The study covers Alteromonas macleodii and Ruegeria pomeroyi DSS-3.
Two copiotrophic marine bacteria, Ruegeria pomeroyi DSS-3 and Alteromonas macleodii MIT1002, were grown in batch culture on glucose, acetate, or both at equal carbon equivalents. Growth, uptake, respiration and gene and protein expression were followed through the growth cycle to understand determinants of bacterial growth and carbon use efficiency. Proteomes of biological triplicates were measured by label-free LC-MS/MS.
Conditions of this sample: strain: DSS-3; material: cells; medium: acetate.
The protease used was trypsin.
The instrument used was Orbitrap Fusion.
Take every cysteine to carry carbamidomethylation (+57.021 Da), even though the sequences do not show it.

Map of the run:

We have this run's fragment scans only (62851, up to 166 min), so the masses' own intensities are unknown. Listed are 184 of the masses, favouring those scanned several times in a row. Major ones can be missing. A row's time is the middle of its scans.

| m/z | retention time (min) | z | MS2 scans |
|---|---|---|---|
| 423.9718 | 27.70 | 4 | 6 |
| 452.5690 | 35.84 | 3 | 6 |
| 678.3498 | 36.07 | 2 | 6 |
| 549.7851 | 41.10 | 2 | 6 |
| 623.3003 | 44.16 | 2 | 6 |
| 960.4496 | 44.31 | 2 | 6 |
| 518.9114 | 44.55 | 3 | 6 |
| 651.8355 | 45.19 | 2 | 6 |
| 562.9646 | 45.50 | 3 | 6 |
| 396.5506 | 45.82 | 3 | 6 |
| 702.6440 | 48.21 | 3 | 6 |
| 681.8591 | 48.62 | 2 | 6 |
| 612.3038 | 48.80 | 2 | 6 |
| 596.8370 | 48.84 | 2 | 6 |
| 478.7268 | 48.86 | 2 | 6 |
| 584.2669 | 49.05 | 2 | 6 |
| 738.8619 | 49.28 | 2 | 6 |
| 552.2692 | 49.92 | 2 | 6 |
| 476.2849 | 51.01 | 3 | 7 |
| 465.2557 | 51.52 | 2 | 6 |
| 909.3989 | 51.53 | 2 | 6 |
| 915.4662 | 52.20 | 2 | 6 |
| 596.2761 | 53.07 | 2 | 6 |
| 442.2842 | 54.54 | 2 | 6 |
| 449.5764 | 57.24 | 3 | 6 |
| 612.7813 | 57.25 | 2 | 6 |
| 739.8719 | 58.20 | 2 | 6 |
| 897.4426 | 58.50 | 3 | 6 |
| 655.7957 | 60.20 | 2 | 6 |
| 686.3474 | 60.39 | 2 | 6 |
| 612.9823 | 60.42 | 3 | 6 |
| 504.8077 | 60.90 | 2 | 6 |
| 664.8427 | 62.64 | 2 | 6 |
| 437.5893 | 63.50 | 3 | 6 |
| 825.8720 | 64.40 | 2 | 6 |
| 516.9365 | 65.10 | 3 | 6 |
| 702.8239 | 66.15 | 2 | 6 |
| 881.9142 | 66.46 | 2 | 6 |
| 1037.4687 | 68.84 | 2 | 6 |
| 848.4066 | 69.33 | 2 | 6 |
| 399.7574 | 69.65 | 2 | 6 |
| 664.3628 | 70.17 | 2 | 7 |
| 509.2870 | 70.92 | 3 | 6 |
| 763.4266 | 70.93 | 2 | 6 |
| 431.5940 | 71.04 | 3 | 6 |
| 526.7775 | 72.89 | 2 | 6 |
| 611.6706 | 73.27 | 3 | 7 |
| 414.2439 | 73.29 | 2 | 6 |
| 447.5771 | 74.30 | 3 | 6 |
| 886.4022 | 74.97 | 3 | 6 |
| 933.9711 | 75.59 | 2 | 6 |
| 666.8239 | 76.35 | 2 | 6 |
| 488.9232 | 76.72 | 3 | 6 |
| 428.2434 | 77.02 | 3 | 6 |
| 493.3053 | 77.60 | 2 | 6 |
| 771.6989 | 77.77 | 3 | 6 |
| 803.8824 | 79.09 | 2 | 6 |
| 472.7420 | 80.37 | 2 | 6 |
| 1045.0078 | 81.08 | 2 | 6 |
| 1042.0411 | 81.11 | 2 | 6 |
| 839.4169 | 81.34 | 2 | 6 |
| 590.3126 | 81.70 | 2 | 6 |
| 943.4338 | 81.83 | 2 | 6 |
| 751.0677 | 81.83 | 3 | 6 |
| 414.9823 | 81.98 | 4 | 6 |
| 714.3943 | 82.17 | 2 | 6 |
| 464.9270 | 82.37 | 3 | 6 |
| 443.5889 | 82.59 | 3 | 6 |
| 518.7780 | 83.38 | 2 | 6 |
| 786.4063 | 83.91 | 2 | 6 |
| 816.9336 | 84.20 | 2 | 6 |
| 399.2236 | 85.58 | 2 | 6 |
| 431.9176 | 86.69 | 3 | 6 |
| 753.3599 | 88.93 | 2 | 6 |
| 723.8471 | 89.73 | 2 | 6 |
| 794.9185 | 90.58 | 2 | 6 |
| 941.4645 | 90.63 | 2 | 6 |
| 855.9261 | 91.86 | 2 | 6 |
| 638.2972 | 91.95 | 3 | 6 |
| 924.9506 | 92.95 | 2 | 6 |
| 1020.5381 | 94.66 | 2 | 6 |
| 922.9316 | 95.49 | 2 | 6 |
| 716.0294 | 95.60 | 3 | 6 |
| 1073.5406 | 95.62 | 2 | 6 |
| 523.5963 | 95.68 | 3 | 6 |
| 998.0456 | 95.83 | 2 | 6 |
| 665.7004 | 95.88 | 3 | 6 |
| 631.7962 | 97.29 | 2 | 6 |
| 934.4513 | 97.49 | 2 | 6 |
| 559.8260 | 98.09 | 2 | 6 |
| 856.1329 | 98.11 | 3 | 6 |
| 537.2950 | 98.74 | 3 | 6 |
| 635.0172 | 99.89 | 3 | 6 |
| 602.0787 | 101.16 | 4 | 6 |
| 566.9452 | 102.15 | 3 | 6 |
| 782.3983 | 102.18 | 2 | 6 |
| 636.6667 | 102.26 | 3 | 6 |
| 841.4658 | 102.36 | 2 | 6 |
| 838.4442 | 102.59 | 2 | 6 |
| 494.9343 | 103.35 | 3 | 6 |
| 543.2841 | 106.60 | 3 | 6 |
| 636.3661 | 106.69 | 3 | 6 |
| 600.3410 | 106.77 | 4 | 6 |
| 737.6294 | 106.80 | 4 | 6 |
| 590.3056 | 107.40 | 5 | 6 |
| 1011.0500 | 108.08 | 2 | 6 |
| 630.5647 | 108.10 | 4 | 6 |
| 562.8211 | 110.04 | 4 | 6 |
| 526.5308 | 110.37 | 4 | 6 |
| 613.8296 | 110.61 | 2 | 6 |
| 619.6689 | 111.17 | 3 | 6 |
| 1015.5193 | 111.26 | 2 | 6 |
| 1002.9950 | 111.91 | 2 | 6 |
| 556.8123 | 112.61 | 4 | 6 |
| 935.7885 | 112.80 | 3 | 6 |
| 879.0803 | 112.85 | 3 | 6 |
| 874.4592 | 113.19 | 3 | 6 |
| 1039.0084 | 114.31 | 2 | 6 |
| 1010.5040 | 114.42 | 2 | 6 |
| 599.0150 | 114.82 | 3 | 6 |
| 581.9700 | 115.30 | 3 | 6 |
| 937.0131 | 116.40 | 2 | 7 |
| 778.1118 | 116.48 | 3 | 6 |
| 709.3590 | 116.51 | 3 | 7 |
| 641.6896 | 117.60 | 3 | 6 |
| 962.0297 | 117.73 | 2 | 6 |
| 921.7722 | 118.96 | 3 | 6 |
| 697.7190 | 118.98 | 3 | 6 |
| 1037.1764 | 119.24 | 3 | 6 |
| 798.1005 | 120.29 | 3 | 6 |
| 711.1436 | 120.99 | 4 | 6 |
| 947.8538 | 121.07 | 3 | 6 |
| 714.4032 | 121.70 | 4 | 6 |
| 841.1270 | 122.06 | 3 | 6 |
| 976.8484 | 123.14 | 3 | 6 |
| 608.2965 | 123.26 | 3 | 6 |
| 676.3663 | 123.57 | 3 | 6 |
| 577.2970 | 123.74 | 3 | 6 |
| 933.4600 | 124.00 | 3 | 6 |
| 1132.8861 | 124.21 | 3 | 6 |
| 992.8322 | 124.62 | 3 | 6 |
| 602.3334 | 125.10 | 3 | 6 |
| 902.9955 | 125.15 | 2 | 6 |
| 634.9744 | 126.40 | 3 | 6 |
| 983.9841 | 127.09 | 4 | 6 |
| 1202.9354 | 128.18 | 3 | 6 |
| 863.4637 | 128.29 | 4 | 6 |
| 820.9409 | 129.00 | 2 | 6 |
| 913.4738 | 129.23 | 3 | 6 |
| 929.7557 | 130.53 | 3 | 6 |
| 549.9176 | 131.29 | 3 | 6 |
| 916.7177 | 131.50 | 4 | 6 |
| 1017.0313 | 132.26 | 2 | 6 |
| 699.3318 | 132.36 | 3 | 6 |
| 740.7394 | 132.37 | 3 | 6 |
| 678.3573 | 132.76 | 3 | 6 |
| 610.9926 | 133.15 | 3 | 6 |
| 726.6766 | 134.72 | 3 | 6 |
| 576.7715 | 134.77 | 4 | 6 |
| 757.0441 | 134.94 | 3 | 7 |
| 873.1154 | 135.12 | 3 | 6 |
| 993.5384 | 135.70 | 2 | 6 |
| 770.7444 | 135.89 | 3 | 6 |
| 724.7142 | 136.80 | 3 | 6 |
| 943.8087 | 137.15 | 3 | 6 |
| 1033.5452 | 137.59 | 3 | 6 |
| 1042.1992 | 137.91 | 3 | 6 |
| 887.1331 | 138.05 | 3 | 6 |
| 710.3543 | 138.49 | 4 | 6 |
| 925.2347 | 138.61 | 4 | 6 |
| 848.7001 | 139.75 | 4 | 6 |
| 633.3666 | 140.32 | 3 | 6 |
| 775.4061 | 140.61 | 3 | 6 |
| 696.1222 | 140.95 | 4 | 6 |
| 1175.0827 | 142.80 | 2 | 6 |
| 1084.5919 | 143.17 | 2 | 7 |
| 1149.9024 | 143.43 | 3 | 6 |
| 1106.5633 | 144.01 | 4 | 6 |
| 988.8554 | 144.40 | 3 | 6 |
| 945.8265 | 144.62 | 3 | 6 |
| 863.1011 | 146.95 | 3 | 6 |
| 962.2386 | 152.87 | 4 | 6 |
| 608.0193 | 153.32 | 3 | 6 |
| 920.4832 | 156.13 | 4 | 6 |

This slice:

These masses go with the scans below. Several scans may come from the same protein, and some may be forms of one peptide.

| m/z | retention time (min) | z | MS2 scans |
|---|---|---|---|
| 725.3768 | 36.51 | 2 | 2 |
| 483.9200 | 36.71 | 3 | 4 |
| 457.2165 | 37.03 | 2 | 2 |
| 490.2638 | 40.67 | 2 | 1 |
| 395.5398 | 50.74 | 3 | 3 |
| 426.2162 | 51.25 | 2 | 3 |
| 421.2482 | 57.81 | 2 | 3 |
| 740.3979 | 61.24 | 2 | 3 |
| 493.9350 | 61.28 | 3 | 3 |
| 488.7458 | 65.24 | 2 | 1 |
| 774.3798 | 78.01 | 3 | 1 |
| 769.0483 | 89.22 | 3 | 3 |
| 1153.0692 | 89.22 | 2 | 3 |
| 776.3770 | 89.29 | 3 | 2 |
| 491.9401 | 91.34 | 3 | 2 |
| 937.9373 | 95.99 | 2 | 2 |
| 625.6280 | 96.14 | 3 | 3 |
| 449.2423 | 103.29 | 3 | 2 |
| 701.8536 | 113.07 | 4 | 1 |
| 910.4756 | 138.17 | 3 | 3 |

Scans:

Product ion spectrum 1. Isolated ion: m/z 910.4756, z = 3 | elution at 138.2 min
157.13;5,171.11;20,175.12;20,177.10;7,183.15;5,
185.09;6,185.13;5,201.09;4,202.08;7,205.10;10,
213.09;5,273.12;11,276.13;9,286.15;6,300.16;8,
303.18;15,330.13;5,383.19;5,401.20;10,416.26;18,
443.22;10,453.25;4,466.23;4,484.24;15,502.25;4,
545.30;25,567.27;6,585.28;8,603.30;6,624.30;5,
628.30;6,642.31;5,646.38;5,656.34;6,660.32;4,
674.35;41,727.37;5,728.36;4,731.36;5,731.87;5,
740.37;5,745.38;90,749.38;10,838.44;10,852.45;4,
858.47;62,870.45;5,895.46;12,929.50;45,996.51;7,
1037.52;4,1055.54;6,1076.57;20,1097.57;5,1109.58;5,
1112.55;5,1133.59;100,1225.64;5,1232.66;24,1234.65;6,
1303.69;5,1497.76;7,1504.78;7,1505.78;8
Peptide matches: {"GIETTTGPLGQGISNAVGFAIAEEIQR": "confident, 99%"}
From: Transketolase (tkt, Q5LSA3)
Peak labels:
* 175.12 = y1 +R
* 303.18 = y2 +Q
* 416.26 = y3 +I
* 545.30 = y4 +E
* 674.35 = y5 +E
* 745.38 = y6 +A
* 858.47 = y7 +I
* 929.50 = y8 +A
* 1076.57 = y9 +F
* 1133.59 = y10 +G
* 1232.66 = y11 +V
* 1303.69 = y12 +A
* 1504.78 = y14 +SN
* 171.11 = b2 +GI
* 300.16 = b3 +E
* 401.20 = b4 +T
* 502.25 = b5 +T
* 603.30 = b6 +T
* 660.32 = b7 +G
* 870.45 = b9 +PL
* 1055.54 = b11 +GQ
* 1112.55 = b12 +G
* 1225.64 = b13 +I
* 1497.76 = b16 +SNA
* 286.15 = y2-NH3
* 656.34 = y5-H2O
* 727.37 = y6-H2O
* 728.36 = y6-NH3
* 383.19 = b4-H2O
* 484.24 = b5-H2O
* 585.28 = b6-H2O
* 642.31 = b7-H2O
* 852.45 = b9-H2O
* 1037.52 = b11-H2O
* 157.13 = int AI-CO
* 177.10 = int GF-CO
* 185.13 = int AI
* 201.09 = int AE
* 202.08 = int SN
* 205.10 = int GF
* 273.12 = int SNA
* 276.13 = int GFA
* 330.13 = int AEE
* 453.25 = int PLGQG
* 1505.78 = y14+i

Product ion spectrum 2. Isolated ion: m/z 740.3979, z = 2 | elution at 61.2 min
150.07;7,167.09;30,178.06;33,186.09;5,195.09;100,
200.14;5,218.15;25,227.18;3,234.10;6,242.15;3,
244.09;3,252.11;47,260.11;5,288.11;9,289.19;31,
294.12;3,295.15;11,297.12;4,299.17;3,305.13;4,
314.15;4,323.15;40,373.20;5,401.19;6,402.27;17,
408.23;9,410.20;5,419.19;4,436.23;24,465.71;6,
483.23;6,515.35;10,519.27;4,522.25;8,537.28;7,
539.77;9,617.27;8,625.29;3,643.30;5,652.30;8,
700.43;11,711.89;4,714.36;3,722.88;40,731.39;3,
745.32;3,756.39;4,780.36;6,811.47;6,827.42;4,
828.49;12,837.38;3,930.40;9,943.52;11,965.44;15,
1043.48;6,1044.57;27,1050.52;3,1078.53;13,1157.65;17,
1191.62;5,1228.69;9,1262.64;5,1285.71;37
Peptide matches: {"GHGALTDQGQLLAAK": "confident, 99%"}
From: Transketolase (tkt, Q5LSA3)
Peak labels:
* 218.15 = y2 +AK
* 289.19 = y3 +A
* 402.27 = y4 +L
* 515.35 = y5 +L
* 700.43 = y7 +GQ
* 828.49 = y8 +Q
* 943.52 = y9 +D
* 1044.57 = y10 +T
* 1157.65 = y11 +L
* 1228.69 = y12 +A
* 1285.71 = y13 +G
* 711.89 = y14^2 +H
* 195.09 = b2 +GH
* 252.11 = b3 +G
* 323.15 = b4 +A
* 436.23 = b5 +L
* 537.28 = b6 +T
* 652.30 = b7 +D
* 780.36 = b8 +Q
* 837.38 = b9 +G
* 419.19 = b9^2
* 965.44 = b10 +Q
* 483.23 = b10^2
* 1078.53 = b11 +L
* 539.77 = b11^2
* 1191.62 = b12 +L
* 1262.64 = b13 +A
* 200.14 = y2-H2O
* 811.47 = y8-NH3
* 234.10 = b3-H2O
* 305.13 = b4-H2O
* 519.27 = b6-H2O
* 167.09 = a2
* 295.15 = a4
* 408.23 = a5
* 731.39 = precursor-H2O^2
* 186.09 = int QG
* 227.18 = int LL
* 242.15 = int QL
* 244.09 = int DQ
* 299.17 = int GQL
* 314.15 = int QGQ

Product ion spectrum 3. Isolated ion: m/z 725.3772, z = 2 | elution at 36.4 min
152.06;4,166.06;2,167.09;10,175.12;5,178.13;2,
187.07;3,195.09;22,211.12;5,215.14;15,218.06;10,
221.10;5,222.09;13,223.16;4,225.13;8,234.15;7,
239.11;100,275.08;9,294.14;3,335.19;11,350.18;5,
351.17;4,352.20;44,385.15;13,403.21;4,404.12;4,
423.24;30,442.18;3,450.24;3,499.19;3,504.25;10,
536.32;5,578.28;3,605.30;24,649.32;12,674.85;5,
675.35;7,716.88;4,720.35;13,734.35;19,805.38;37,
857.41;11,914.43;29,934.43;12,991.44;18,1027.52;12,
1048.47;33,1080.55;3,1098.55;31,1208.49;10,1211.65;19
Peptide matches: {"THIALGHAAQDTSK": "confident, 99%"}
From: Transketolase (tkt, Q5LSA3)
Peak labels:
* 234.15 = y2 +SK
* 335.19 = y3 +T
* 578.28 = y5 +QD
* 649.32 = y6 +A
* 720.35 = y7 +A
* 857.41 = y8 +H
* 914.43 = y9 +G
* 1027.52 = y10 +L
* 1098.55 = y11 +A
* 1211.65 = y12 +I
* 674.85 = y13^2 +H
* 239.11 = b2 +TH
* 352.20 = b3 +I
* 423.24 = b4 +A
* 536.32 = b5 +L
* 1080.55 = y11-H2O
* 221.10 = b2-H2O
* 211.12 = a2
* 716.88 = precursor-NH3^2
* 167.09 = int GH-CO
* 195.09 = int GH
* 675.35 = y13^2+i
Further peaks fit a co-eluting peptide: ELCGGEAETTNNR/2 at m/z 725.81, with y1 175.12, y3 403.21, y4 504.25, y5 605.30, y6 734.35, y7 805.38, y9 991.44, y10 1048.47

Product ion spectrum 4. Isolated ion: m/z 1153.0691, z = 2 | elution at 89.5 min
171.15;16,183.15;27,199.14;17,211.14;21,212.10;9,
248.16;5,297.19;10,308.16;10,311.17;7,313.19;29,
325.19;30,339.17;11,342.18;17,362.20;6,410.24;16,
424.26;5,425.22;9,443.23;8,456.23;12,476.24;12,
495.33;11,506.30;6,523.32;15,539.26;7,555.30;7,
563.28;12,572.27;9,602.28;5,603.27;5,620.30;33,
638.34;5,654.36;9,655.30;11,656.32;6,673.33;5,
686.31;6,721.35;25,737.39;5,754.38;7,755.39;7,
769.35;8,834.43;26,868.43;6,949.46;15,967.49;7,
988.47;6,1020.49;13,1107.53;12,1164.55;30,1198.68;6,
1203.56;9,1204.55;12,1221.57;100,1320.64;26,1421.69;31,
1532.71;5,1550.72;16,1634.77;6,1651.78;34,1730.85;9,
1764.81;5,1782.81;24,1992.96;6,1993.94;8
Peptide matches: {"VVNPIMTETVGGSADLTGSNNTK": "confident, 99%"}
From: Transketolase (tkt, Q5LSA3)
Peak labels:
* 248.16 = y2 +TK
* 362.20 = y3 +N
* 476.24 = y4 +N
* 563.28 = y5 +S
* 620.30 = y6 +G
* 721.35 = y7 +T
* 834.43 = y8 +L
* 949.46 = y9 +D
* 1020.49 = y10 +A
* 1107.53 = y11 +S
* 1164.55 = y12 +G
* 1221.57 = y13 +G
* 1320.64 = y14 +V
* 1421.69 = y15 +T
* 1550.72 = y16 +E
* 1651.78 = y17 +T
* 1782.81 = y18 +M
* 1992.96 = y20 +PI
* 199.14 = b2 +VV
* 313.19 = b3 +N
* 410.24 = b4 +P
* 523.32 = b5 +I
* 654.36 = b6 +M
* 603.27 = y6-NH3
* 1203.56 = y13-H2O
* 1204.55 = y13-NH3
* 1532.71 = y16-H2O
* 1764.81 = y18-H2O
* 988.47 = y20-NH3^2
* 506.30 = b5-NH3
* 967.49 = b9-H2O
* 171.15 = a2
* 495.33 = a5
* 183.15 = int PI-CO
* 211.14 = int PI
* 212.10 = int NP
* 311.17 = int VNP
* 325.19 = int NPI
* 342.18 = int PIM
* 424.26 = int VNPI
* 443.23 = int PIMT
* 456.23 = int NPIM
* 572.27 = int PIMTE
* 673.33 = int PIMTET

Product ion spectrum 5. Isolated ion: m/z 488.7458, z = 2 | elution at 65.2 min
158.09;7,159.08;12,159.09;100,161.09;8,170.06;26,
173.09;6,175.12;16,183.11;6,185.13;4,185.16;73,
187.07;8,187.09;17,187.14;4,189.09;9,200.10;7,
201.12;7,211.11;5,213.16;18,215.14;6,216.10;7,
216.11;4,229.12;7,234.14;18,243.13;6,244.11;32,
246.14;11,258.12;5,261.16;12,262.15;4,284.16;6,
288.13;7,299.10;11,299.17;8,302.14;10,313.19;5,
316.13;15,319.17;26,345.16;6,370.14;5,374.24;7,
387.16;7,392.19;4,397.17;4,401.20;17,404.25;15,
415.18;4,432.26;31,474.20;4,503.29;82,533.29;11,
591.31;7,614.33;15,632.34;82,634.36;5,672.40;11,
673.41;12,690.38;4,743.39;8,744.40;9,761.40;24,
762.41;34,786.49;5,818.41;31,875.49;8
Peptide matches: {"SAWEAIGSR": "confident, 99%"}
From: Transketolase (tkt, Q5LSA3)
Peak labels:
* 175.12 = y1 +R
* 319.17 = y3 +GS
* 432.26 = y4 +I
* 503.29 = y5 +A
* 632.34 = y6 +E
* 818.41 = y7 +W
* 159.08 = b2 +SA
* 345.16 = b3 +W
* 474.20 = b4 +E
* 158.09 = y1-NH3
* 302.14 = y3-NH3
* 614.33 = y6-H2O
* 401.20 = y7-NH3^2
* 185.13 = int AI
* 258.12 = int AW
* 288.13 = int WE-CO
* 316.13 = int WE
* 387.16 = int AWE
* 159.09 = imm(W)

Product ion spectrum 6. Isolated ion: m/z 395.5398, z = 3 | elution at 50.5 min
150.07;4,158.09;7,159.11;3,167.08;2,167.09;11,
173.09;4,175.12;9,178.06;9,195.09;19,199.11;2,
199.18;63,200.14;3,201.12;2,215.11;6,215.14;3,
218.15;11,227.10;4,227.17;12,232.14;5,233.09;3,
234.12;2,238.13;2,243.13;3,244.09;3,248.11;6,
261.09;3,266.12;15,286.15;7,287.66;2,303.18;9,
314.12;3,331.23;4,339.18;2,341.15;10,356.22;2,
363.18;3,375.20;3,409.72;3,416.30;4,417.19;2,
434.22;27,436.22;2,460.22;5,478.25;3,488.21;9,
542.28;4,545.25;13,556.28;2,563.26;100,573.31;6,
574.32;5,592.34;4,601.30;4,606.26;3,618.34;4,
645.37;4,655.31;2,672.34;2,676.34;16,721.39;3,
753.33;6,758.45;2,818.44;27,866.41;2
Peptide matches: {"TAGHPENFLAK": "fairly confident, 90%"}
From: Transketolase (tkt, Q5LSA3)
Peak labels:
* 218.15 = y2 +AK
* 331.23 = y3 +L
* 592.34 = y5 +NF
* 721.39 = y6 +E
* 818.44 = y7 +P
* 409.72 = y7^2
* 542.28 = y10^2 +AGH
* 173.09 = b2 +TA
* 200.14 = y2-H2O
* 201.12 = y2-NH3

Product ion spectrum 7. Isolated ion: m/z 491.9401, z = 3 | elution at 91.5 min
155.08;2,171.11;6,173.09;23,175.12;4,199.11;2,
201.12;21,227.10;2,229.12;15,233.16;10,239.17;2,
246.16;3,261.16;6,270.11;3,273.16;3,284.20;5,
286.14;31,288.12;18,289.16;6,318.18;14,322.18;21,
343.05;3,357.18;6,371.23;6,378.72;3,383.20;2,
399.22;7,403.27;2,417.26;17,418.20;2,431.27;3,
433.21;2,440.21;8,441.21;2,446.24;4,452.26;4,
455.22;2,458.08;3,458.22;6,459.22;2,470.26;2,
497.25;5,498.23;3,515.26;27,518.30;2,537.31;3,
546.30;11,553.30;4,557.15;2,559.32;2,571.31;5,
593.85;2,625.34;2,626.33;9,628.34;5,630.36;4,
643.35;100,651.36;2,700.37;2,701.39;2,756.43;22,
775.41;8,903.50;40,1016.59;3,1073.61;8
Peptide matches: {"TADLGIFLPENRK": "confident, 99%"}
From: Transketolase (tkt, Q5LSA3)
Peak labels:
* 417.26 = y3 +NRK
* 546.30 = y4 +E
* 643.35 = y5 +P
* 322.18 = y5^2
* 756.43 = y6 +L
* 378.72 = y6^2
* 903.50 = y7 +F
* 452.26 = y7^2
* 1016.59 = y8 +I
* 1073.61 = y9 +G
* 537.31 = y9^2
* 593.85 = y10^2 +L
* 651.36 = y11^2 +D
* 173.09 = b2 +TA
* 288.12 = b3 +D
* 458.22 = b5 +LG
* 571.31 = b6 +I
* 625.34 = y5-H2O
* 626.33 = y5-NH3
* 155.08 = b2-H2O
* 270.11 = b3-H2O
* 440.21 = b5-H2O
* 553.30 = b6-H2O
* 700.37 = b7-H2O
* 199.11 = int PE-CO
* 201.12 = int DL-CO
* 227.10 = int PE
* 229.12 = int DL
* 233.16 = int IF-CO
* 261.16 = int IF
* 284.20 = int LGI
* 318.18 = int GIF
* 357.18 = int ADLG
* 431.27 = int LGIF
* 497.25 = int PENR
Further peaks fit a co-eluting peptide: VADLTAQAAALAEAR/3 at m/z 490.93, with b2 171.11, y1 175.12, y2 246.16, b3 286.14, b4 399.22, y4 446.24, y5 559.32, y6 630.36, y7 701.39

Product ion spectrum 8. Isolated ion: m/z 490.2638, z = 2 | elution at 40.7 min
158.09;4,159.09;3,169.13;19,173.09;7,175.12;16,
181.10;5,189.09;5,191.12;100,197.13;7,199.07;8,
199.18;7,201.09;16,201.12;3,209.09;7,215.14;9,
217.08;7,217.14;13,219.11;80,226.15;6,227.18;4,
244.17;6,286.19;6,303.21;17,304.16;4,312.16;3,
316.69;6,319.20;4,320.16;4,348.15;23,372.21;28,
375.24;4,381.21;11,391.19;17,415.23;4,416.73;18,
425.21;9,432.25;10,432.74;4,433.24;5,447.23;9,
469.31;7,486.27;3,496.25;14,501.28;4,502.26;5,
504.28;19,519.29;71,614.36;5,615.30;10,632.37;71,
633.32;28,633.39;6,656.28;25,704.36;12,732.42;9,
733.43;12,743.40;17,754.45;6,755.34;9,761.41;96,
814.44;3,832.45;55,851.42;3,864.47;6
Peptide matches: {"FAELSERK": "confident, 99%"}
From: Transketolase (tkt, Q5LSA3)
Peak labels:
* 303.21 = y2 +RK
* 432.25 = y3 +E
* 519.29 = y4 +S
* 632.37 = y5 +L
* 316.69 = y5^2
* 761.41 = y6 +E
* 381.21 = y6^2
* 832.45 = y7 +A
* 416.73 = y7^2
* 219.11 = b2 +FA
* 348.15 = b3 +E
* 286.19 = y2-NH3
* 415.23 = y3-NH3
* 501.28 = y4-H2O
* 502.26 = y4-NH3
* 614.36 = y5-H2O
* 743.40 = y6-H2O
* 372.21 = y6-H2O^2
* 814.44 = y7-H2O
* 191.12 = a2
* 320.16 = a3
* 173.09 = int AE-CO
* 189.09 = int SE-CO
* 199.07 = int SE-H2O
* 201.09 = int AE
* 201.12 = int LS
* 217.08 = int SE
* 486.27 = int LSER

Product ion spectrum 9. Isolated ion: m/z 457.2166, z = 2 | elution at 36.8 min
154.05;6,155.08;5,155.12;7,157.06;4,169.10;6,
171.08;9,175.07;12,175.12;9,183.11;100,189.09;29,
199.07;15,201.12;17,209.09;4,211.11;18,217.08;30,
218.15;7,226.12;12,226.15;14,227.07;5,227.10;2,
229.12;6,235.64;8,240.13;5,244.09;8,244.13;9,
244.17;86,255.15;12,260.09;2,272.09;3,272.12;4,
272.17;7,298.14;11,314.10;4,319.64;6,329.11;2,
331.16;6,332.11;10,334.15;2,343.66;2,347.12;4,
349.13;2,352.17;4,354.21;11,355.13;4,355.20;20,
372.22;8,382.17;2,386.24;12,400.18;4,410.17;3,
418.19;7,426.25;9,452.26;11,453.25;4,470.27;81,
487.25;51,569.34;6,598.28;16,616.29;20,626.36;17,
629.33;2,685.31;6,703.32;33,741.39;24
Peptide matches: {"(pyro)-QVSEDQPK": "confident, 99%"}
From: Transketolase (tkt, Q5LSA3)
Peak labels:
* 244.17 = y2 +PK
* 372.22 = y3 +Q
* 487.25 = y4 +D
* 244.13 = y4^2
* 616.29 = y5 +E
* 703.32 = y6 +S
* 352.17 = y6^2
* 211.11 = b2 +(pyro)-QV
* 298.14 = b3 +S
* 226.15 = y2-H2O
* 354.21 = y3-H2O
* 355.20 = y3-NH3
* 598.28 = y5-H2O
* 685.31 = y6-H2O
* 183.11 = a2
* 189.09 = int SE-CO
* 199.07 = int SE-H2O
* 217.08 = int SE
* 226.12 = int QP
* 244.09 = int DQ
* 314.10 = int SED-H2O
* 332.11 = int SED

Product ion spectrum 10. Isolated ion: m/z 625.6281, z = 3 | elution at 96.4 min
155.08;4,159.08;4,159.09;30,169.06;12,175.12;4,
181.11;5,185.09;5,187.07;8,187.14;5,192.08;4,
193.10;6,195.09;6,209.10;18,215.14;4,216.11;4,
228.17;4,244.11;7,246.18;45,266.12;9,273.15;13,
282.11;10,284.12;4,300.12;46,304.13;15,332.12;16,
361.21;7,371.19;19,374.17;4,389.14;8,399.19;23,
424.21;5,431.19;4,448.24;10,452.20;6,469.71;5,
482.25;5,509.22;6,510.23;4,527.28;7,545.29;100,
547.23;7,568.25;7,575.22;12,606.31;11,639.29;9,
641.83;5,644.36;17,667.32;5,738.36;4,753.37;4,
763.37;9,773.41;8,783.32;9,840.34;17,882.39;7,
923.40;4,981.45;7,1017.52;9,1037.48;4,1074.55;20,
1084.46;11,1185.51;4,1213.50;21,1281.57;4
Peptide matches: {"EGYGWAHGPFEVPSDVK": "confident, 99%"}
From: Transketolase (tkt, Q5LSA3)
Peak labels:
* 246.18 = y2 +VK
* 361.21 = y3 +D
* 181.11 = y3^2
* 448.24 = y4 +S
* 545.29 = y5 +P
* 273.15 = y5^2
* 644.36 = y6 +V
* 773.41 = y7 +E
* 1017.52 = y9 +PF
* 1074.55 = y10 +G
* 606.31 = y11^2 +H
* 641.83 = y12^2 +A
* 763.37 = y14^2 +GW
* 187.07 = b2 +EG
* 228.17 = y2-H2O
* 216.11 = y4-NH3^2
* 527.28 = y5-H2O
* 169.06 = b2-H2O
* 332.12 = b3-H2O
* 389.14 = b4-H2O
* 575.22 = b5-H2O
* 783.32 = b7-H2O
* 840.34 = b8-H2O
* 1084.46 = b10-H2O
* 1213.50 = b11-H2O
* 159.08 = a2
* 155.08 = int GP
* 185.09 = int PS
* 195.09 = int HG
* 209.10 = int AH
* 244.11 = int GW
* 266.12 = int AHG
* 282.11 = int PSD-H2O
* 300.12 = int PSD
* 374.17 = int PFE
* 399.19 = int VPSD
* 431.19 = int GPFE
* 452.20 = int GWAH
* 159.09 = imm(W)

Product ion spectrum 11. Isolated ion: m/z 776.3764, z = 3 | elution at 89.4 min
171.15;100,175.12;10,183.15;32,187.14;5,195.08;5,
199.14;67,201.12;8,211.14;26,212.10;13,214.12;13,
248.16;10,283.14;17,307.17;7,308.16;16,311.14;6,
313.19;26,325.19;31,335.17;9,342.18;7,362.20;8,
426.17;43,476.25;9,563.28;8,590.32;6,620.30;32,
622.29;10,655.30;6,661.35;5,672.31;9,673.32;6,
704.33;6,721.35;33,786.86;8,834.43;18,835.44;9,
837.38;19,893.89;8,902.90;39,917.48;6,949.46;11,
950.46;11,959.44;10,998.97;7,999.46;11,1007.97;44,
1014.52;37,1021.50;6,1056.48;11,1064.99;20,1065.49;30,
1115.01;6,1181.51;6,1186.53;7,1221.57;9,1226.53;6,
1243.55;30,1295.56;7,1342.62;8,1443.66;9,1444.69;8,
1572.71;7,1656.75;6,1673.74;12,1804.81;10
Compared with scan 4, this peptide measures about 21.98 Da heavier. Recurring here: that scan's b3, y2, y3, y4, y5, y6, y7 and y8. Shifted by that mass: scan 4's y12 to 1186.53, y13 to 1243.55, y14 to 1342.62, y15 to 1443.66, y16 to 1572.71.
Peptide matches: {"VVNPIMTETVGGSADLTGSNNTK and a sodium ion in place of a proton (+21.982 Da), position not fixed by the fragments": "fairly confident, 90%"}
From: Transketolase (tkt, Q5LSA3)
Peak labels:
* 248.16 = y2 +TK
* 362.20 = y3 +N
* 476.25 = y4 +N
* 563.28 = y5 +S
* 620.30 = y6 +G
* 721.35 = y7 +T
* 834.43 = y8 +L
* 1186.53 = y12
* 1243.55 = y13 +G
* 1342.62 = y14 +V
* 1443.66 = y15 +T
* 1572.71 = y16 +E
* 786.86 = y16^2
* 1673.74 = y17 +T
* 837.38 = y17^2
* 1804.81 = y18 +M
* 902.90 = y18^2
* 959.44 = y19^2 +I
* 1007.97 = y20^2 +P
* 672.31 = y20^3
* 1064.99 = y21^2 +N
* 199.14 = b2 +VV
* 313.19 = b3 +N
* 704.33 = y7-NH3
* 1226.53 = y13-NH3
* 1656.75 = y17-NH3
* 893.89 = y18-H2O^2
* 998.97 = y20-H2O^2
* 999.46 = y20-NH3^2
* 1056.48 = y21-NH3^2
* 171.15 = a2
* 183.15 = int PI-CO
* 201.12 = int TV
* 211.14 = int PI
* 212.10 = int NP
* 214.12 = int VN
* 325.19 = int NPI
* 342.18 = int PIM
* 673.32 = int PIMTET
* 1065.49 = y21^2+i

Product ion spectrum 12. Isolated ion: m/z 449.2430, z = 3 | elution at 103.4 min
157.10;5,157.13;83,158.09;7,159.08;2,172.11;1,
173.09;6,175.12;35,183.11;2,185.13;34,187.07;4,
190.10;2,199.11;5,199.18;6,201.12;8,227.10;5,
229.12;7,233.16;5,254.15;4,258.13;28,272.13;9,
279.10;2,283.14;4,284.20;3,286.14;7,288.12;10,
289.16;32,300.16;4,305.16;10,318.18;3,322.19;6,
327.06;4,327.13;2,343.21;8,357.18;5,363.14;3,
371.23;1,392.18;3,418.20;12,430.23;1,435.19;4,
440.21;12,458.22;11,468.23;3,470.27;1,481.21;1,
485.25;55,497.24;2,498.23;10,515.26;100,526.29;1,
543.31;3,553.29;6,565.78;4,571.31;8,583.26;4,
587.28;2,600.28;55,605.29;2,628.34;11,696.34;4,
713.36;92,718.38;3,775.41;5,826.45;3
Compared with scan 7, this peptide measures about 128.09 Da lighter. Shared peaks include that scan's b2, b3, b5 and b6. Shifted by that mass, divided by the ion's charge: that scan's y3 to 289.16 (y2 here), y4 to 418.20 (y3 here), y5 to 515.26 (y4 here), y5^2 to 258.13 (y4^2 here), y6 to 628.34 (y5 here).
Peptide matches: {"TADLGIFLPENR": "confident, 99%"}
From: Transketolase (tkt, Q5LSA3)
Peak labels:
* 175.12 = y1 +R
* 289.16 = y2 +N
* 418.20 = y3 +E
* 515.26 = y4 +P
* 258.13 = y4^2
* 628.34 = y5 +L
* 775.41 = y6 +F
* 173.09 = b2 +TA
* 288.12 = b3 +D
* 458.22 = b5 +LG
* 571.31 = b6 +I
* 718.38 = b7 +F
* 158.09 = y1-NH3
* 272.13 = y2-NH3
* 497.24 = y4-H2O
* 498.23 = y4-NH3
* 440.21 = b5-H2O
* 553.29 = b6-H2O
* 430.23 = a5
* 543.31 = a6
* 284.20 = int LGI
* 286.14 = int DLG
* 300.16 = int ADL
* 318.18 = int GIF
Further peaks fit a co-eluting peptide: ALLDYFR/2 at m/z 449.24, with b2 185.13, y2 322.19, y3 485.25, y4 600.28, y5 713.36, y6 826.45

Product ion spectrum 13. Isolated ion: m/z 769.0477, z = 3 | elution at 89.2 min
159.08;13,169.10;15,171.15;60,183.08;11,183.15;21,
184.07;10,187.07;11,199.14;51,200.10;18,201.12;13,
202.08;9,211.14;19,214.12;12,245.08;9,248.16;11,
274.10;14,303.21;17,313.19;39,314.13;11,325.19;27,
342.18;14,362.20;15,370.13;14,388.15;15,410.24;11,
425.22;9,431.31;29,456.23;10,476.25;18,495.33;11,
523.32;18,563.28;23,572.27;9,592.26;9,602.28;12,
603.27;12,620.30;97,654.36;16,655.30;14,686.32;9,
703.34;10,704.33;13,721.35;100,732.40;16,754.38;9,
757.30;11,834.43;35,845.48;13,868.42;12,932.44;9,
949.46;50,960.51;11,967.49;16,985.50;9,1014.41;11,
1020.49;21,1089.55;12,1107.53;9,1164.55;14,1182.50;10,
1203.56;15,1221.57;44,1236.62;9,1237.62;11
The same neutral mass as scan 4, in a different charge state and at about the same time. Shared peaks include scan 4's y6, y7, y8, y9, y10, y11, y12 and y13.
Peptide matches: {"VVNPIMTETVGGSADLTGSNNTK": "confident, 99%"}
From: Transketolase (tkt, Q5LSA3)
Peak labels:
* 248.16 = y2 +TK
* 362.20 = y3 +N
* 476.25 = y4 +N
* 563.28 = y5 +S
* 620.30 = y6 +G
* 721.35 = y7 +T
* 834.43 = y8 +L
* 949.46 = y9 +D
* 1020.49 = y10 +A
* 1107.53 = y11 +S
* 1164.55 = y12 +G
* 1221.57 = y13 +G
* 199.14 = b2 +VV
* 313.19 = b3 +N
* 410.24 = b4 +P
* 523.32 = b5 +I
* 654.36 = b6 +M
* 985.50 = b9 +TET
* 602.28 = y6-H2O
* 603.27 = y6-NH3
* 703.34 = y7-H2O
* 704.33 = y7-NH3
* 932.44 = y9-NH3
* 1203.56 = y13-H2O
* 967.49 = b9-H2O
* 171.15 = a2
* 495.33 = a5
* 159.08 = int SA
* 183.15 = int PI-CO
* 184.07 = int SN-H2O
* 187.07 = int AD
* 201.12 = int TV
* 202.08 = int SN
* 211.14 = int PI
* 214.12 = int VN
* 274.10 = int SAD
* 325.19 = int NPI
* 342.18 = int PIM
* 572.27 = int PIMTE
Further peaks fit a co-eluting peptide: AQSEGGDDEPAAADARPSDDDIVDAEFEDLGEDKRK/5 at m/z 767.54, with b2 200.10, y2 303.21, y3 431.31, y6 732.40, y7 845.48, y8 960.51, y9 1089.55, y10 1236.62

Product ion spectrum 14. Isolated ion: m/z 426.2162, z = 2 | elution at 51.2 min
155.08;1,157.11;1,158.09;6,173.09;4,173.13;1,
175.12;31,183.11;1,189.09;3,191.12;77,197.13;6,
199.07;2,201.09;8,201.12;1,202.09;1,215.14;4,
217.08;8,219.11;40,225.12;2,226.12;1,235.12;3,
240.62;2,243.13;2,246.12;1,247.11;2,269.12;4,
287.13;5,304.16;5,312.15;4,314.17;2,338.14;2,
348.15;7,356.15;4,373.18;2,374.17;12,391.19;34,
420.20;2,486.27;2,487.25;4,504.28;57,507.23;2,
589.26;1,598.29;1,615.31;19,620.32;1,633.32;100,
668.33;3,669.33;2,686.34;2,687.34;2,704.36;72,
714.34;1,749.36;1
Against scan 8, the neutral mass is about 128.10 Da lighter. The peaks in common include that scan's b2 and b3. Moved by the same mass: scan 8's y2 to 175.12 (y1 here), y3 to 304.16 (y2 here), y4 to 391.19 (y3 here), y5 to 504.28 (y4 here), y6 to 633.32 (y5 here).
Peptide matches: {"FAELSER": "confident, 99%"}
From: Transketolase (tkt, Q5LSA3)
Peak labels:
* 175.12 = y1 +R
* 304.16 = y2 +E
* 391.19 = y3 +S
* 504.28 = y4 +L
* 633.32 = y5 +E
* 704.36 = y6 +A
* 219.11 = b2 +FA
* 348.15 = b3 +E
* 157.11 = y1-H2O
* 158.09 = y1-NH3
* 287.13 = y2-NH3
* 373.18 = y3-H2O
* 374.17 = y3-NH3
* 486.27 = y4-H2O
* 487.25 = y4-NH3
* 615.31 = y5-H2O
* 686.34 = y6-H2O
* 687.34 = y6-NH3
* 191.12 = a2
* 173.09 = int AE-CO
* 173.13 = int LS-CO
* 183.11 = int LS-H2O
* 189.09 = int SE-CO
* 199.07 = int SE-H2O
* 201.09 = int AE
* 201.12 = int LS
* 215.14 = int EL-CO
* 217.08 = int SE
* 225.12 = int EL-H2O
* 243.13 = int EL
* 314.17 = int AEL

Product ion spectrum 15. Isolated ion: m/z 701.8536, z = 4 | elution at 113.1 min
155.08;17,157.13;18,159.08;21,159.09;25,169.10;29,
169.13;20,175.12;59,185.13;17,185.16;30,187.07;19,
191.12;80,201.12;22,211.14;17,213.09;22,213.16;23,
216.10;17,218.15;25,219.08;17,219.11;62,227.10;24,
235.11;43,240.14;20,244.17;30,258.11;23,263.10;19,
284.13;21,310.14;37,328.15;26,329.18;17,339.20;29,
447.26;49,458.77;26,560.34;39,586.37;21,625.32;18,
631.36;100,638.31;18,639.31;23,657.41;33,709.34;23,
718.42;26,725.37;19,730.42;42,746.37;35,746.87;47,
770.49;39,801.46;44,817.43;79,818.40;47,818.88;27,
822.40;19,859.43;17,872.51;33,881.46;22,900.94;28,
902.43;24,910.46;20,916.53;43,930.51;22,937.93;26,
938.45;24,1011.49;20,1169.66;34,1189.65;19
Peptide matches: {"FAASGWHVIEIDGHDPAAIDAALTQAK": "fairly confident, 90%"}
From: Transketolase (tkt, Q5LSA3)
Peak labels:
* 218.15 = y2 +AK
* 447.26 = y4 +TQ
* 560.34 = y5 +L
* 817.43 = y8 +DAA
* 930.51 = y9 +I
* 1169.66 = y12 +PAA
* 219.11 = b2 +FA
* 902.43 = b17^2
* 937.93 = b18^2 +A
* 201.12 = y2-NH3
* 329.18 = y3-NH3
* 191.12 = a2
* 216.10 = int ASG
* 240.14 = int PAA
* 258.11 = int DAA
* 284.13 = int DPA
* 159.09 = imm(W)

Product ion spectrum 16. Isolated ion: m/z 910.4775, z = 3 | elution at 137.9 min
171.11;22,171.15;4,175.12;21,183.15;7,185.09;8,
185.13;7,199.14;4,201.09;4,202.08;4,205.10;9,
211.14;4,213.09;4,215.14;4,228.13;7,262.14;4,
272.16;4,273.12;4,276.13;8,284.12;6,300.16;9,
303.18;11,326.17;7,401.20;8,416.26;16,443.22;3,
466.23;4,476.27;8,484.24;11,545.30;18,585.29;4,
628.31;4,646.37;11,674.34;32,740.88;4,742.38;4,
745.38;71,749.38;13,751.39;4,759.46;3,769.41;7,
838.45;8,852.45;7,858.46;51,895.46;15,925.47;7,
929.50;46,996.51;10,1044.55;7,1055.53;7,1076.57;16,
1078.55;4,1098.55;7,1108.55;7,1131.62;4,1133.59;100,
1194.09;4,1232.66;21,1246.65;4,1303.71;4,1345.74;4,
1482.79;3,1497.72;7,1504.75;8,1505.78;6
Same precursor as scan 1 and at about the same time. The peaks in common include scan 1's y5, y6, y7, y8, y9, y10, y11 and y12.
Peptide matches: {"GIETTTGPLGQGISNAVGFAIAEEIQR": "confident, 99%"}
From: Transketolase (tkt, Q5LSA3)
Peak labels:
* 175.12 = y1 +R
* 303.18 = y2 +Q
* 416.26 = y3 +I
* 545.30 = y4 +E
* 674.34 = y5 +E
* 745.38 = y6 +A
* 858.46 = y7 +I
* 929.50 = y8 +A
* 1076.57 = y9 +F
* 1133.59 = y10 +G
* 1232.66 = y11 +V
* 1303.71 = y12 +A
* 171.11 = b2 +GI
* 300.16 = b3 +E
* 401.20 = b4 +T
* 1055.53 = b11
* 484.24 = b5-H2O
* 585.29 = b6-H2O
* 852.45 = b9-H2O
* 272.16 = a3
* 183.15 = int PL-CO
* 185.13 = int AI
* 201.09 = int AE
* 202.08 = int SN
* 205.10 = int GF
* 211.14 = int PL
* 228.13 = int AVG
* 273.12 = int SNA
* 276.13 = int GFA

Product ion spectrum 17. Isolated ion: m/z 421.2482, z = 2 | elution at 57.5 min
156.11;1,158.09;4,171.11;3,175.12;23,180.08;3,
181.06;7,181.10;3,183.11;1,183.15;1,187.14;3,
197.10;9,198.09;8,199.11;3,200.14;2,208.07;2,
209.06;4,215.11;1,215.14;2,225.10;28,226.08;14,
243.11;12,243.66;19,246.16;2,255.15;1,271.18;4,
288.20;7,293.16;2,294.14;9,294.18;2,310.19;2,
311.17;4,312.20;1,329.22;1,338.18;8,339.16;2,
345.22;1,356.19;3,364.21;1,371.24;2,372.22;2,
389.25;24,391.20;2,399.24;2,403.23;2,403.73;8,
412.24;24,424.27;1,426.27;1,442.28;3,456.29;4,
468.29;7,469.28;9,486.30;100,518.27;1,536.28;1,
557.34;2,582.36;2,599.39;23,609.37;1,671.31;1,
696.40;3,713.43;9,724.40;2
Peptide matches: {"QNLPTLR": "confident, 99%"}
From: Transketolase (tkt, Q5LSA3)
Peak labels:
* 175.12 = y1 +R
* 288.20 = y2 +L
* 389.25 = y3 +T
* 486.30 = y4 +P
* 243.66 = y4^2
* 599.39 = y5 +L
* 713.43 = y6 +N
* 243.11 = b2 +QN
* 356.19 = b3 +L
* 158.09 = y1-NH3
* 271.18 = y2-NH3
* 371.24 = y3-H2O
* 372.22 = y3-NH3
* 468.29 = y4-H2O
* 469.28 = y4-NH3
* 582.36 = y5-NH3
* 696.40 = y6-NH3
* 225.10 = b2-H2O
* 226.08 = b2-NH3
* 338.18 = b3-H2O
* 536.28 = b5-H2O
* 215.11 = a2
* 412.24 = precursor-H2O^2
* 171.11 = int PT-CO
* 181.10 = int PT-H2O
* 187.14 = int TL-CO
* 199.11 = int PT
* 215.14 = int TL

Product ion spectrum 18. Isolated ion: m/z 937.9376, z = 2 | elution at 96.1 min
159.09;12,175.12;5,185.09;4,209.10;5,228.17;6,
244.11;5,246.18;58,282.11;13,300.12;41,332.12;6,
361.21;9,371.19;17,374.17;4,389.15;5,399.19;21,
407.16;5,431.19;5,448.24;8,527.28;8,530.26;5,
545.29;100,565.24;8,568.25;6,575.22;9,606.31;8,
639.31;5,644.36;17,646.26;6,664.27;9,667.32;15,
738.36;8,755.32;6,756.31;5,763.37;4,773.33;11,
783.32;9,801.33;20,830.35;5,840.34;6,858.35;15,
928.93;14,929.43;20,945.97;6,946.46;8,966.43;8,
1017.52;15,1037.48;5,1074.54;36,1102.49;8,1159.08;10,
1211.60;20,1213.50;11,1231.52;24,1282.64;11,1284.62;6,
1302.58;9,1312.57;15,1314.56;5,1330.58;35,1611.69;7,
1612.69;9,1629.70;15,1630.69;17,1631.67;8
The same neutral mass as scan 10, at another charge and at about the same time. Recurring here: scan 10's y3, y4, y5, y6, y9, y10, y11^2 and y14^2.
Peptide matches: {"EGYGWAHGPFEVPSDVK": "confident, 99%"}
From: Transketolase (tkt, Q5LSA3)
Peak labels:
* 246.18 = y2 +VK
* 361.21 = y3 +D
* 448.24 = y4 +S
* 545.29 = y5 +P
* 644.36 = y6 +V
* 1017.52 = y9 +PFE
* 1074.54 = y10 +G
* 1211.60 = y11 +H
* 606.31 = y11^2
* 1282.64 = y12 +A
* 763.37 = y14^2 +GW
* 407.16 = b4
* 664.27 = b6 +WA
* 801.33 = b7 +H
* 858.35 = b8 +G
* 1231.52 = b11 +PFE
* 1330.58 = b12 +V
* 1629.70 = b15 +PSD
* 228.17 = y2-H2O
* 527.28 = y5-H2O
* 332.12 = b3-H2O
* 389.15 = b4-H2O
* 575.22 = b5-H2O
* 646.26 = b6-H2O
* 783.32 = b7-H2O
* 840.34 = b8-H2O
* 1213.50 = b11-H2O
* 1312.57 = b12-H2O
* 1611.69 = b15-H2O
* 830.35 = a8
* 1302.58 = a12
* 928.93 = precursor-H2O^2
* 185.09 = int PS
* 209.10 = int AH
* 244.11 = int GW
* 282.11 = int PSD-H2O
* 300.12 = int PSD
* 374.17 = int PFE
* 399.19 = int VPSD
* 431.19 = int GPFE
* 159.09 = imm(W)
* 929.43 = precursor-H2O^2+i
* 1612.69 = b15-H2O+i
* 1630.69 = b15+i

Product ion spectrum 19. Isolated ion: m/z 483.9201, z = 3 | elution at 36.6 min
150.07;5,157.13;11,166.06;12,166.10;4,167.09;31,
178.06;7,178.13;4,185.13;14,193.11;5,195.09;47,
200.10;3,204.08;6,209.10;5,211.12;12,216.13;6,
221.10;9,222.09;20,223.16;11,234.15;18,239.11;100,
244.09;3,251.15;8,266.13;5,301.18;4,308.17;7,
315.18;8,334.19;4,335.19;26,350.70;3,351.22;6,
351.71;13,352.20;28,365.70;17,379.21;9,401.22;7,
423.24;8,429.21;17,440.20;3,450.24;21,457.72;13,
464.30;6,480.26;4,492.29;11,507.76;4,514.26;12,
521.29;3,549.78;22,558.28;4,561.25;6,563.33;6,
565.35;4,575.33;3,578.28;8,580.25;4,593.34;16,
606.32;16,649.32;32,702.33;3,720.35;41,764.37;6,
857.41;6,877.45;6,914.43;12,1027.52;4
Same neutral mass as scan 3, at another charge and at about the same time. Recurring here: scan 3's y2, y3, y5, y6, y7, y8, y9 and y10.
Peptide matches: {"THIALGHAAQDTSK": "confident, 99%"}
From: Transketolase (tkt, Q5LSA3)
Peak labels:
* 234.15 = y2 +SK
* 335.19 = y3 +T
* 578.28 = y5 +QD
* 649.32 = y6 +A
* 720.35 = y7 +A
* 857.41 = y8 +H
* 429.21 = y8^2
* 914.43 = y9 +G
* 457.72 = y9^2
* 1027.52 = y10 +L
* 514.26 = y10^2
* 549.78 = y11^2 +A
* 606.32 = y12^2 +I
* 450.24 = y13^3 +H
* 239.11 = b2 +TH
* 352.20 = b3 +I
* 423.24 = b4 +A
* 593.34 = b6 +LG
* 365.70 = b7^2 +H
* 401.22 = b8^2 +A
* 558.28 = b11^2 +AQD
* 216.13 = y2-H2O
* 561.25 = y5-NH3
* 221.10 = b2-H2O
* 334.19 = b3-H2O
* 575.33 = b6-H2O
* 211.12 = a2
* 565.35 = a6
* 157.13 = int IA-CO
* 167.09 = int GH-CO
* 185.13 = int IA
* 195.09 = int GH
* 200.10 = int AQ
* 209.10 = int HA
* 223.16 = int HI-CO
* 244.09 = int QD
* 251.15 = int HI
* 266.13 = int GHA
* 308.17 = int LGH
* 379.21 = int ALGH

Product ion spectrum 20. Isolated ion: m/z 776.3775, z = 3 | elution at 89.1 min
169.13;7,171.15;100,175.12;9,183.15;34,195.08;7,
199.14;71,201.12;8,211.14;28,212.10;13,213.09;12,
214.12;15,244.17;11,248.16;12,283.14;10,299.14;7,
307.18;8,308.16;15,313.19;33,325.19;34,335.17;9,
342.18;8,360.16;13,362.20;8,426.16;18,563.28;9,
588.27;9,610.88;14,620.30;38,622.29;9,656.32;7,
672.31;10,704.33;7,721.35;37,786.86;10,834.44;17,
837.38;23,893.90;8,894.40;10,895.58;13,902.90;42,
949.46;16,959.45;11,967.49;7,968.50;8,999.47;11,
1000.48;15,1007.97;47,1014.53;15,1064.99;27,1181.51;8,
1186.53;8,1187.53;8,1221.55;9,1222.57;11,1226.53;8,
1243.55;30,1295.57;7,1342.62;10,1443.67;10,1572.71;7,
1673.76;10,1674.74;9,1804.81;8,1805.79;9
Peptide matches: no peptide assigned

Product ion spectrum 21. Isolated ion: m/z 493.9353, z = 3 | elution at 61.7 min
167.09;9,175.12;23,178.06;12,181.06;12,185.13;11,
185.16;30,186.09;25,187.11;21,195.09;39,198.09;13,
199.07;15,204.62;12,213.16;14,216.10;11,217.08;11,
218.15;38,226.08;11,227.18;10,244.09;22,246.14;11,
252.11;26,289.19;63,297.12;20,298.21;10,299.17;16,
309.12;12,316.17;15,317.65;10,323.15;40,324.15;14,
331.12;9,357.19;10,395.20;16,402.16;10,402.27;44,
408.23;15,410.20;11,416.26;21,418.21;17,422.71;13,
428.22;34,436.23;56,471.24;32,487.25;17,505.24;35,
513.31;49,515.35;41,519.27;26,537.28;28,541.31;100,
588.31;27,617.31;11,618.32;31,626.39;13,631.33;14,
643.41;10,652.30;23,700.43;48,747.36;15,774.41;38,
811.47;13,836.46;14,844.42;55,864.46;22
Same neutral mass as scan 2, at another charge. Shared peaks include that scan's b5, b6, b7, y2, y3, y4, y5 and y7.
Peptide matches: {"GHGALTDQGQLLAAK": "confident, 99%"}
From: Transketolase (tkt, Q5LSA3)
Peak labels:
* 218.15 = y2 +AK
* 289.19 = y3 +A
* 402.27 = y4 +L
* 515.35 = y5 +L
* 643.41 = y6 +Q
* 700.43 = y7 +G
* 195.09 = b2 +GH
* 252.11 = b3 +G
* 323.15 = b4 +A
* 436.23 = b5 +L
* 537.28 = b6 +T
* 652.30 = b7 +D
* 626.39 = y6-NH3
* 811.47 = y8-NH3
* 519.27 = b6-H2O
* 317.65 = b7-H2O^2
* 167.09 = a2
* 408.23 = a5
* 298.21 = int LLA
* 299.17 = int GQL

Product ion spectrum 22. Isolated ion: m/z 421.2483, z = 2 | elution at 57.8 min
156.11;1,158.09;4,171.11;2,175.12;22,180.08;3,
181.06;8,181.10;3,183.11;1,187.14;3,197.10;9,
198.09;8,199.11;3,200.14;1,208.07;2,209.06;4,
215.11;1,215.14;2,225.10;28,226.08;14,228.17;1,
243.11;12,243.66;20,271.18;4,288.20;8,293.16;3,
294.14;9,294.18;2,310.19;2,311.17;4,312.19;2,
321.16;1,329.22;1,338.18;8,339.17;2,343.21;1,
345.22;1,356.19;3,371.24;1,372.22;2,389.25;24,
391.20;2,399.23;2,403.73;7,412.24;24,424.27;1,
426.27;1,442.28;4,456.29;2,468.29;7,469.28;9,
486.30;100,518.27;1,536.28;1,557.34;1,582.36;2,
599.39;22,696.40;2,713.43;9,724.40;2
The same precursor as scan 17 and at about the same time. Recurring here: scan 17's b3, y1, y2, y3, y4, y4^2, y5 and y6.
Peptide matches: {"QNLPTLR": "confident, 99%"}
From: Transketolase (tkt, Q5LSA3)
Peak labels:
* 175.12 = y1 +R
* 288.20 = y2 +L
* 389.25 = y3 +T
* 486.30 = y4 +P
* 243.66 = y4^2
* 599.39 = y5 +L
* 713.43 = y6 +N
* 243.11 = b2 +QN
* 356.19 = b3 +L
* 158.09 = y1-NH3
* 271.18 = y2-NH3
* 371.24 = y3-H2O
* 372.22 = y3-NH3
* 468.29 = y4-H2O
* 469.28 = y4-NH3
* 582.36 = y5-NH3
* 696.40 = y6-NH3
* 225.10 = b2-H2O
* 226.08 = b2-NH3
* 338.18 = b3-H2O
* 339.17 = b3-NH3
* 536.28 = b5-H2O
* 215.11 = a2
* 412.24 = precursor-H2O^2
* 171.11 = int PT-CO
* 181.10 = int PT-H2O
* 187.14 = int TL-CO
* 199.11 = int PT
* 215.14 = int TL

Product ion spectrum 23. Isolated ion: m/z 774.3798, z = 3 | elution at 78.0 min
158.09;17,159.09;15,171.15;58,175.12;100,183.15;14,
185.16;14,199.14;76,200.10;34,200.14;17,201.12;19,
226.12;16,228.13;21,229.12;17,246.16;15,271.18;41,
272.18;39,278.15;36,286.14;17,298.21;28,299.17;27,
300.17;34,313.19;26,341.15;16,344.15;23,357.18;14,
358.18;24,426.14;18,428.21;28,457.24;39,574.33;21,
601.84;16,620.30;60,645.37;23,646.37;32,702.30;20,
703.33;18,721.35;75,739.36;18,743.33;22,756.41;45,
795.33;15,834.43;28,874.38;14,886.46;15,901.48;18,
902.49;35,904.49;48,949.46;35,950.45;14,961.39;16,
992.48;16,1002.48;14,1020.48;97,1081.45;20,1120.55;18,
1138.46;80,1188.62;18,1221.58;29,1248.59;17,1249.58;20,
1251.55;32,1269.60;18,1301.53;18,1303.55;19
Against scan 4, the neutral mass is about 15.99 Da heavier. Shared peaks include that scan's b2, b3, y6, y7, y8, y9 and y13.
Peptide matches: {"VVNPIM(ox)TETVGGSADLTGSNNTK": "fairly confident, 90%"}
From: Transketolase (tkt, Q5LSA3)
Peak labels:
* 620.30 = y6
* 721.35 = y7 +T
* 834.43 = y8 +L
* 949.46 = y9 +D
* 1221.58 = y13
* 199.14 = b2 +VV
* 313.19 = b3 +N
* 703.33 = y7-H2O
* 1002.48 = y10-H2O
* 171.15 = a2
* 358.18 = int PIM(ox)
Further peaks fit a co-eluting peptide: VVVIGGGDTAMDCVR/2 at m/z 774.88, with y1 175.12, b3 298.21, y10 1081.45, y11 1138.46, y12 1251.55

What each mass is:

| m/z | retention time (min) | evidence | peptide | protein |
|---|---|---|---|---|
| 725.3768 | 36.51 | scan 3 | THIALGHAAQDTSK | tkt |
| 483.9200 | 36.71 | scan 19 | THIALGHAAQDTSK | tkt |
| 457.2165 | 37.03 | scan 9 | (pyro)-QVSEDQPK | tkt |
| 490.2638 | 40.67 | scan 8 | FAELSERK | tkt |
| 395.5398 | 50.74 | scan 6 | TAGHPENFLAK | tkt |
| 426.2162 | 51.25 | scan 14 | FAELSER | tkt |
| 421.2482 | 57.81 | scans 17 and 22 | QNLPTLR | tkt |
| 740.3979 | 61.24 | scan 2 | GHGALTDQGQLLAAK | tkt |
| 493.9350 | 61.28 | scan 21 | GHGALTDQGQLLAAK | tkt |
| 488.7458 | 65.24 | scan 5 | SAWEAIGSR | tkt |
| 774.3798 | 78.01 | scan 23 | VVNPIM(ox)TETVGGSADLTGSNNTK | tkt |
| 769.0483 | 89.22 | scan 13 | VVNPIMTETVGGSADLTGSNNTK | tkt |
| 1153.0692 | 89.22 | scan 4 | VVNPIMTETVGGSADLTGSNNTK | tkt |
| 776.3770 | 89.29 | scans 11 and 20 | VVNPIMTETVGGSADLTGSNNTK with a sodium ion in place of a proton (+21.982 Da); the site is not settled | tkt |
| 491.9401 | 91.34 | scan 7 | TADLGIFLPENRK | tkt |
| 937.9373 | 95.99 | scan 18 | EGYGWAHGPFEVPSDVK | tkt |
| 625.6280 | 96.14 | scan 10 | EGYGWAHGPFEVPSDVK | tkt |
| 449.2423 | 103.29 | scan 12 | TADLGIFLPENR | tkt |
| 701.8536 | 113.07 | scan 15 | FAASGWHVIEIDGHDPAAIDAALTQAK | tkt |
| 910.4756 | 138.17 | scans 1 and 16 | GIETTTGPLGQGISNAVGFAIAEEIQR | tkt |

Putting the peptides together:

- Scans 1, 2, 3, 4, 5, 6, 7, 8, 9, 10, 11, 12, 13, 14, 15, 16, 17, 18, 19, 21, 22 and 23: 14 peptides of Transketolase (tkt, Q5LSA3). These scans cover residues 107-144, 212-238, 250-304, 316-323, 349-356, 369-404 and 524-530 of its 673 residues.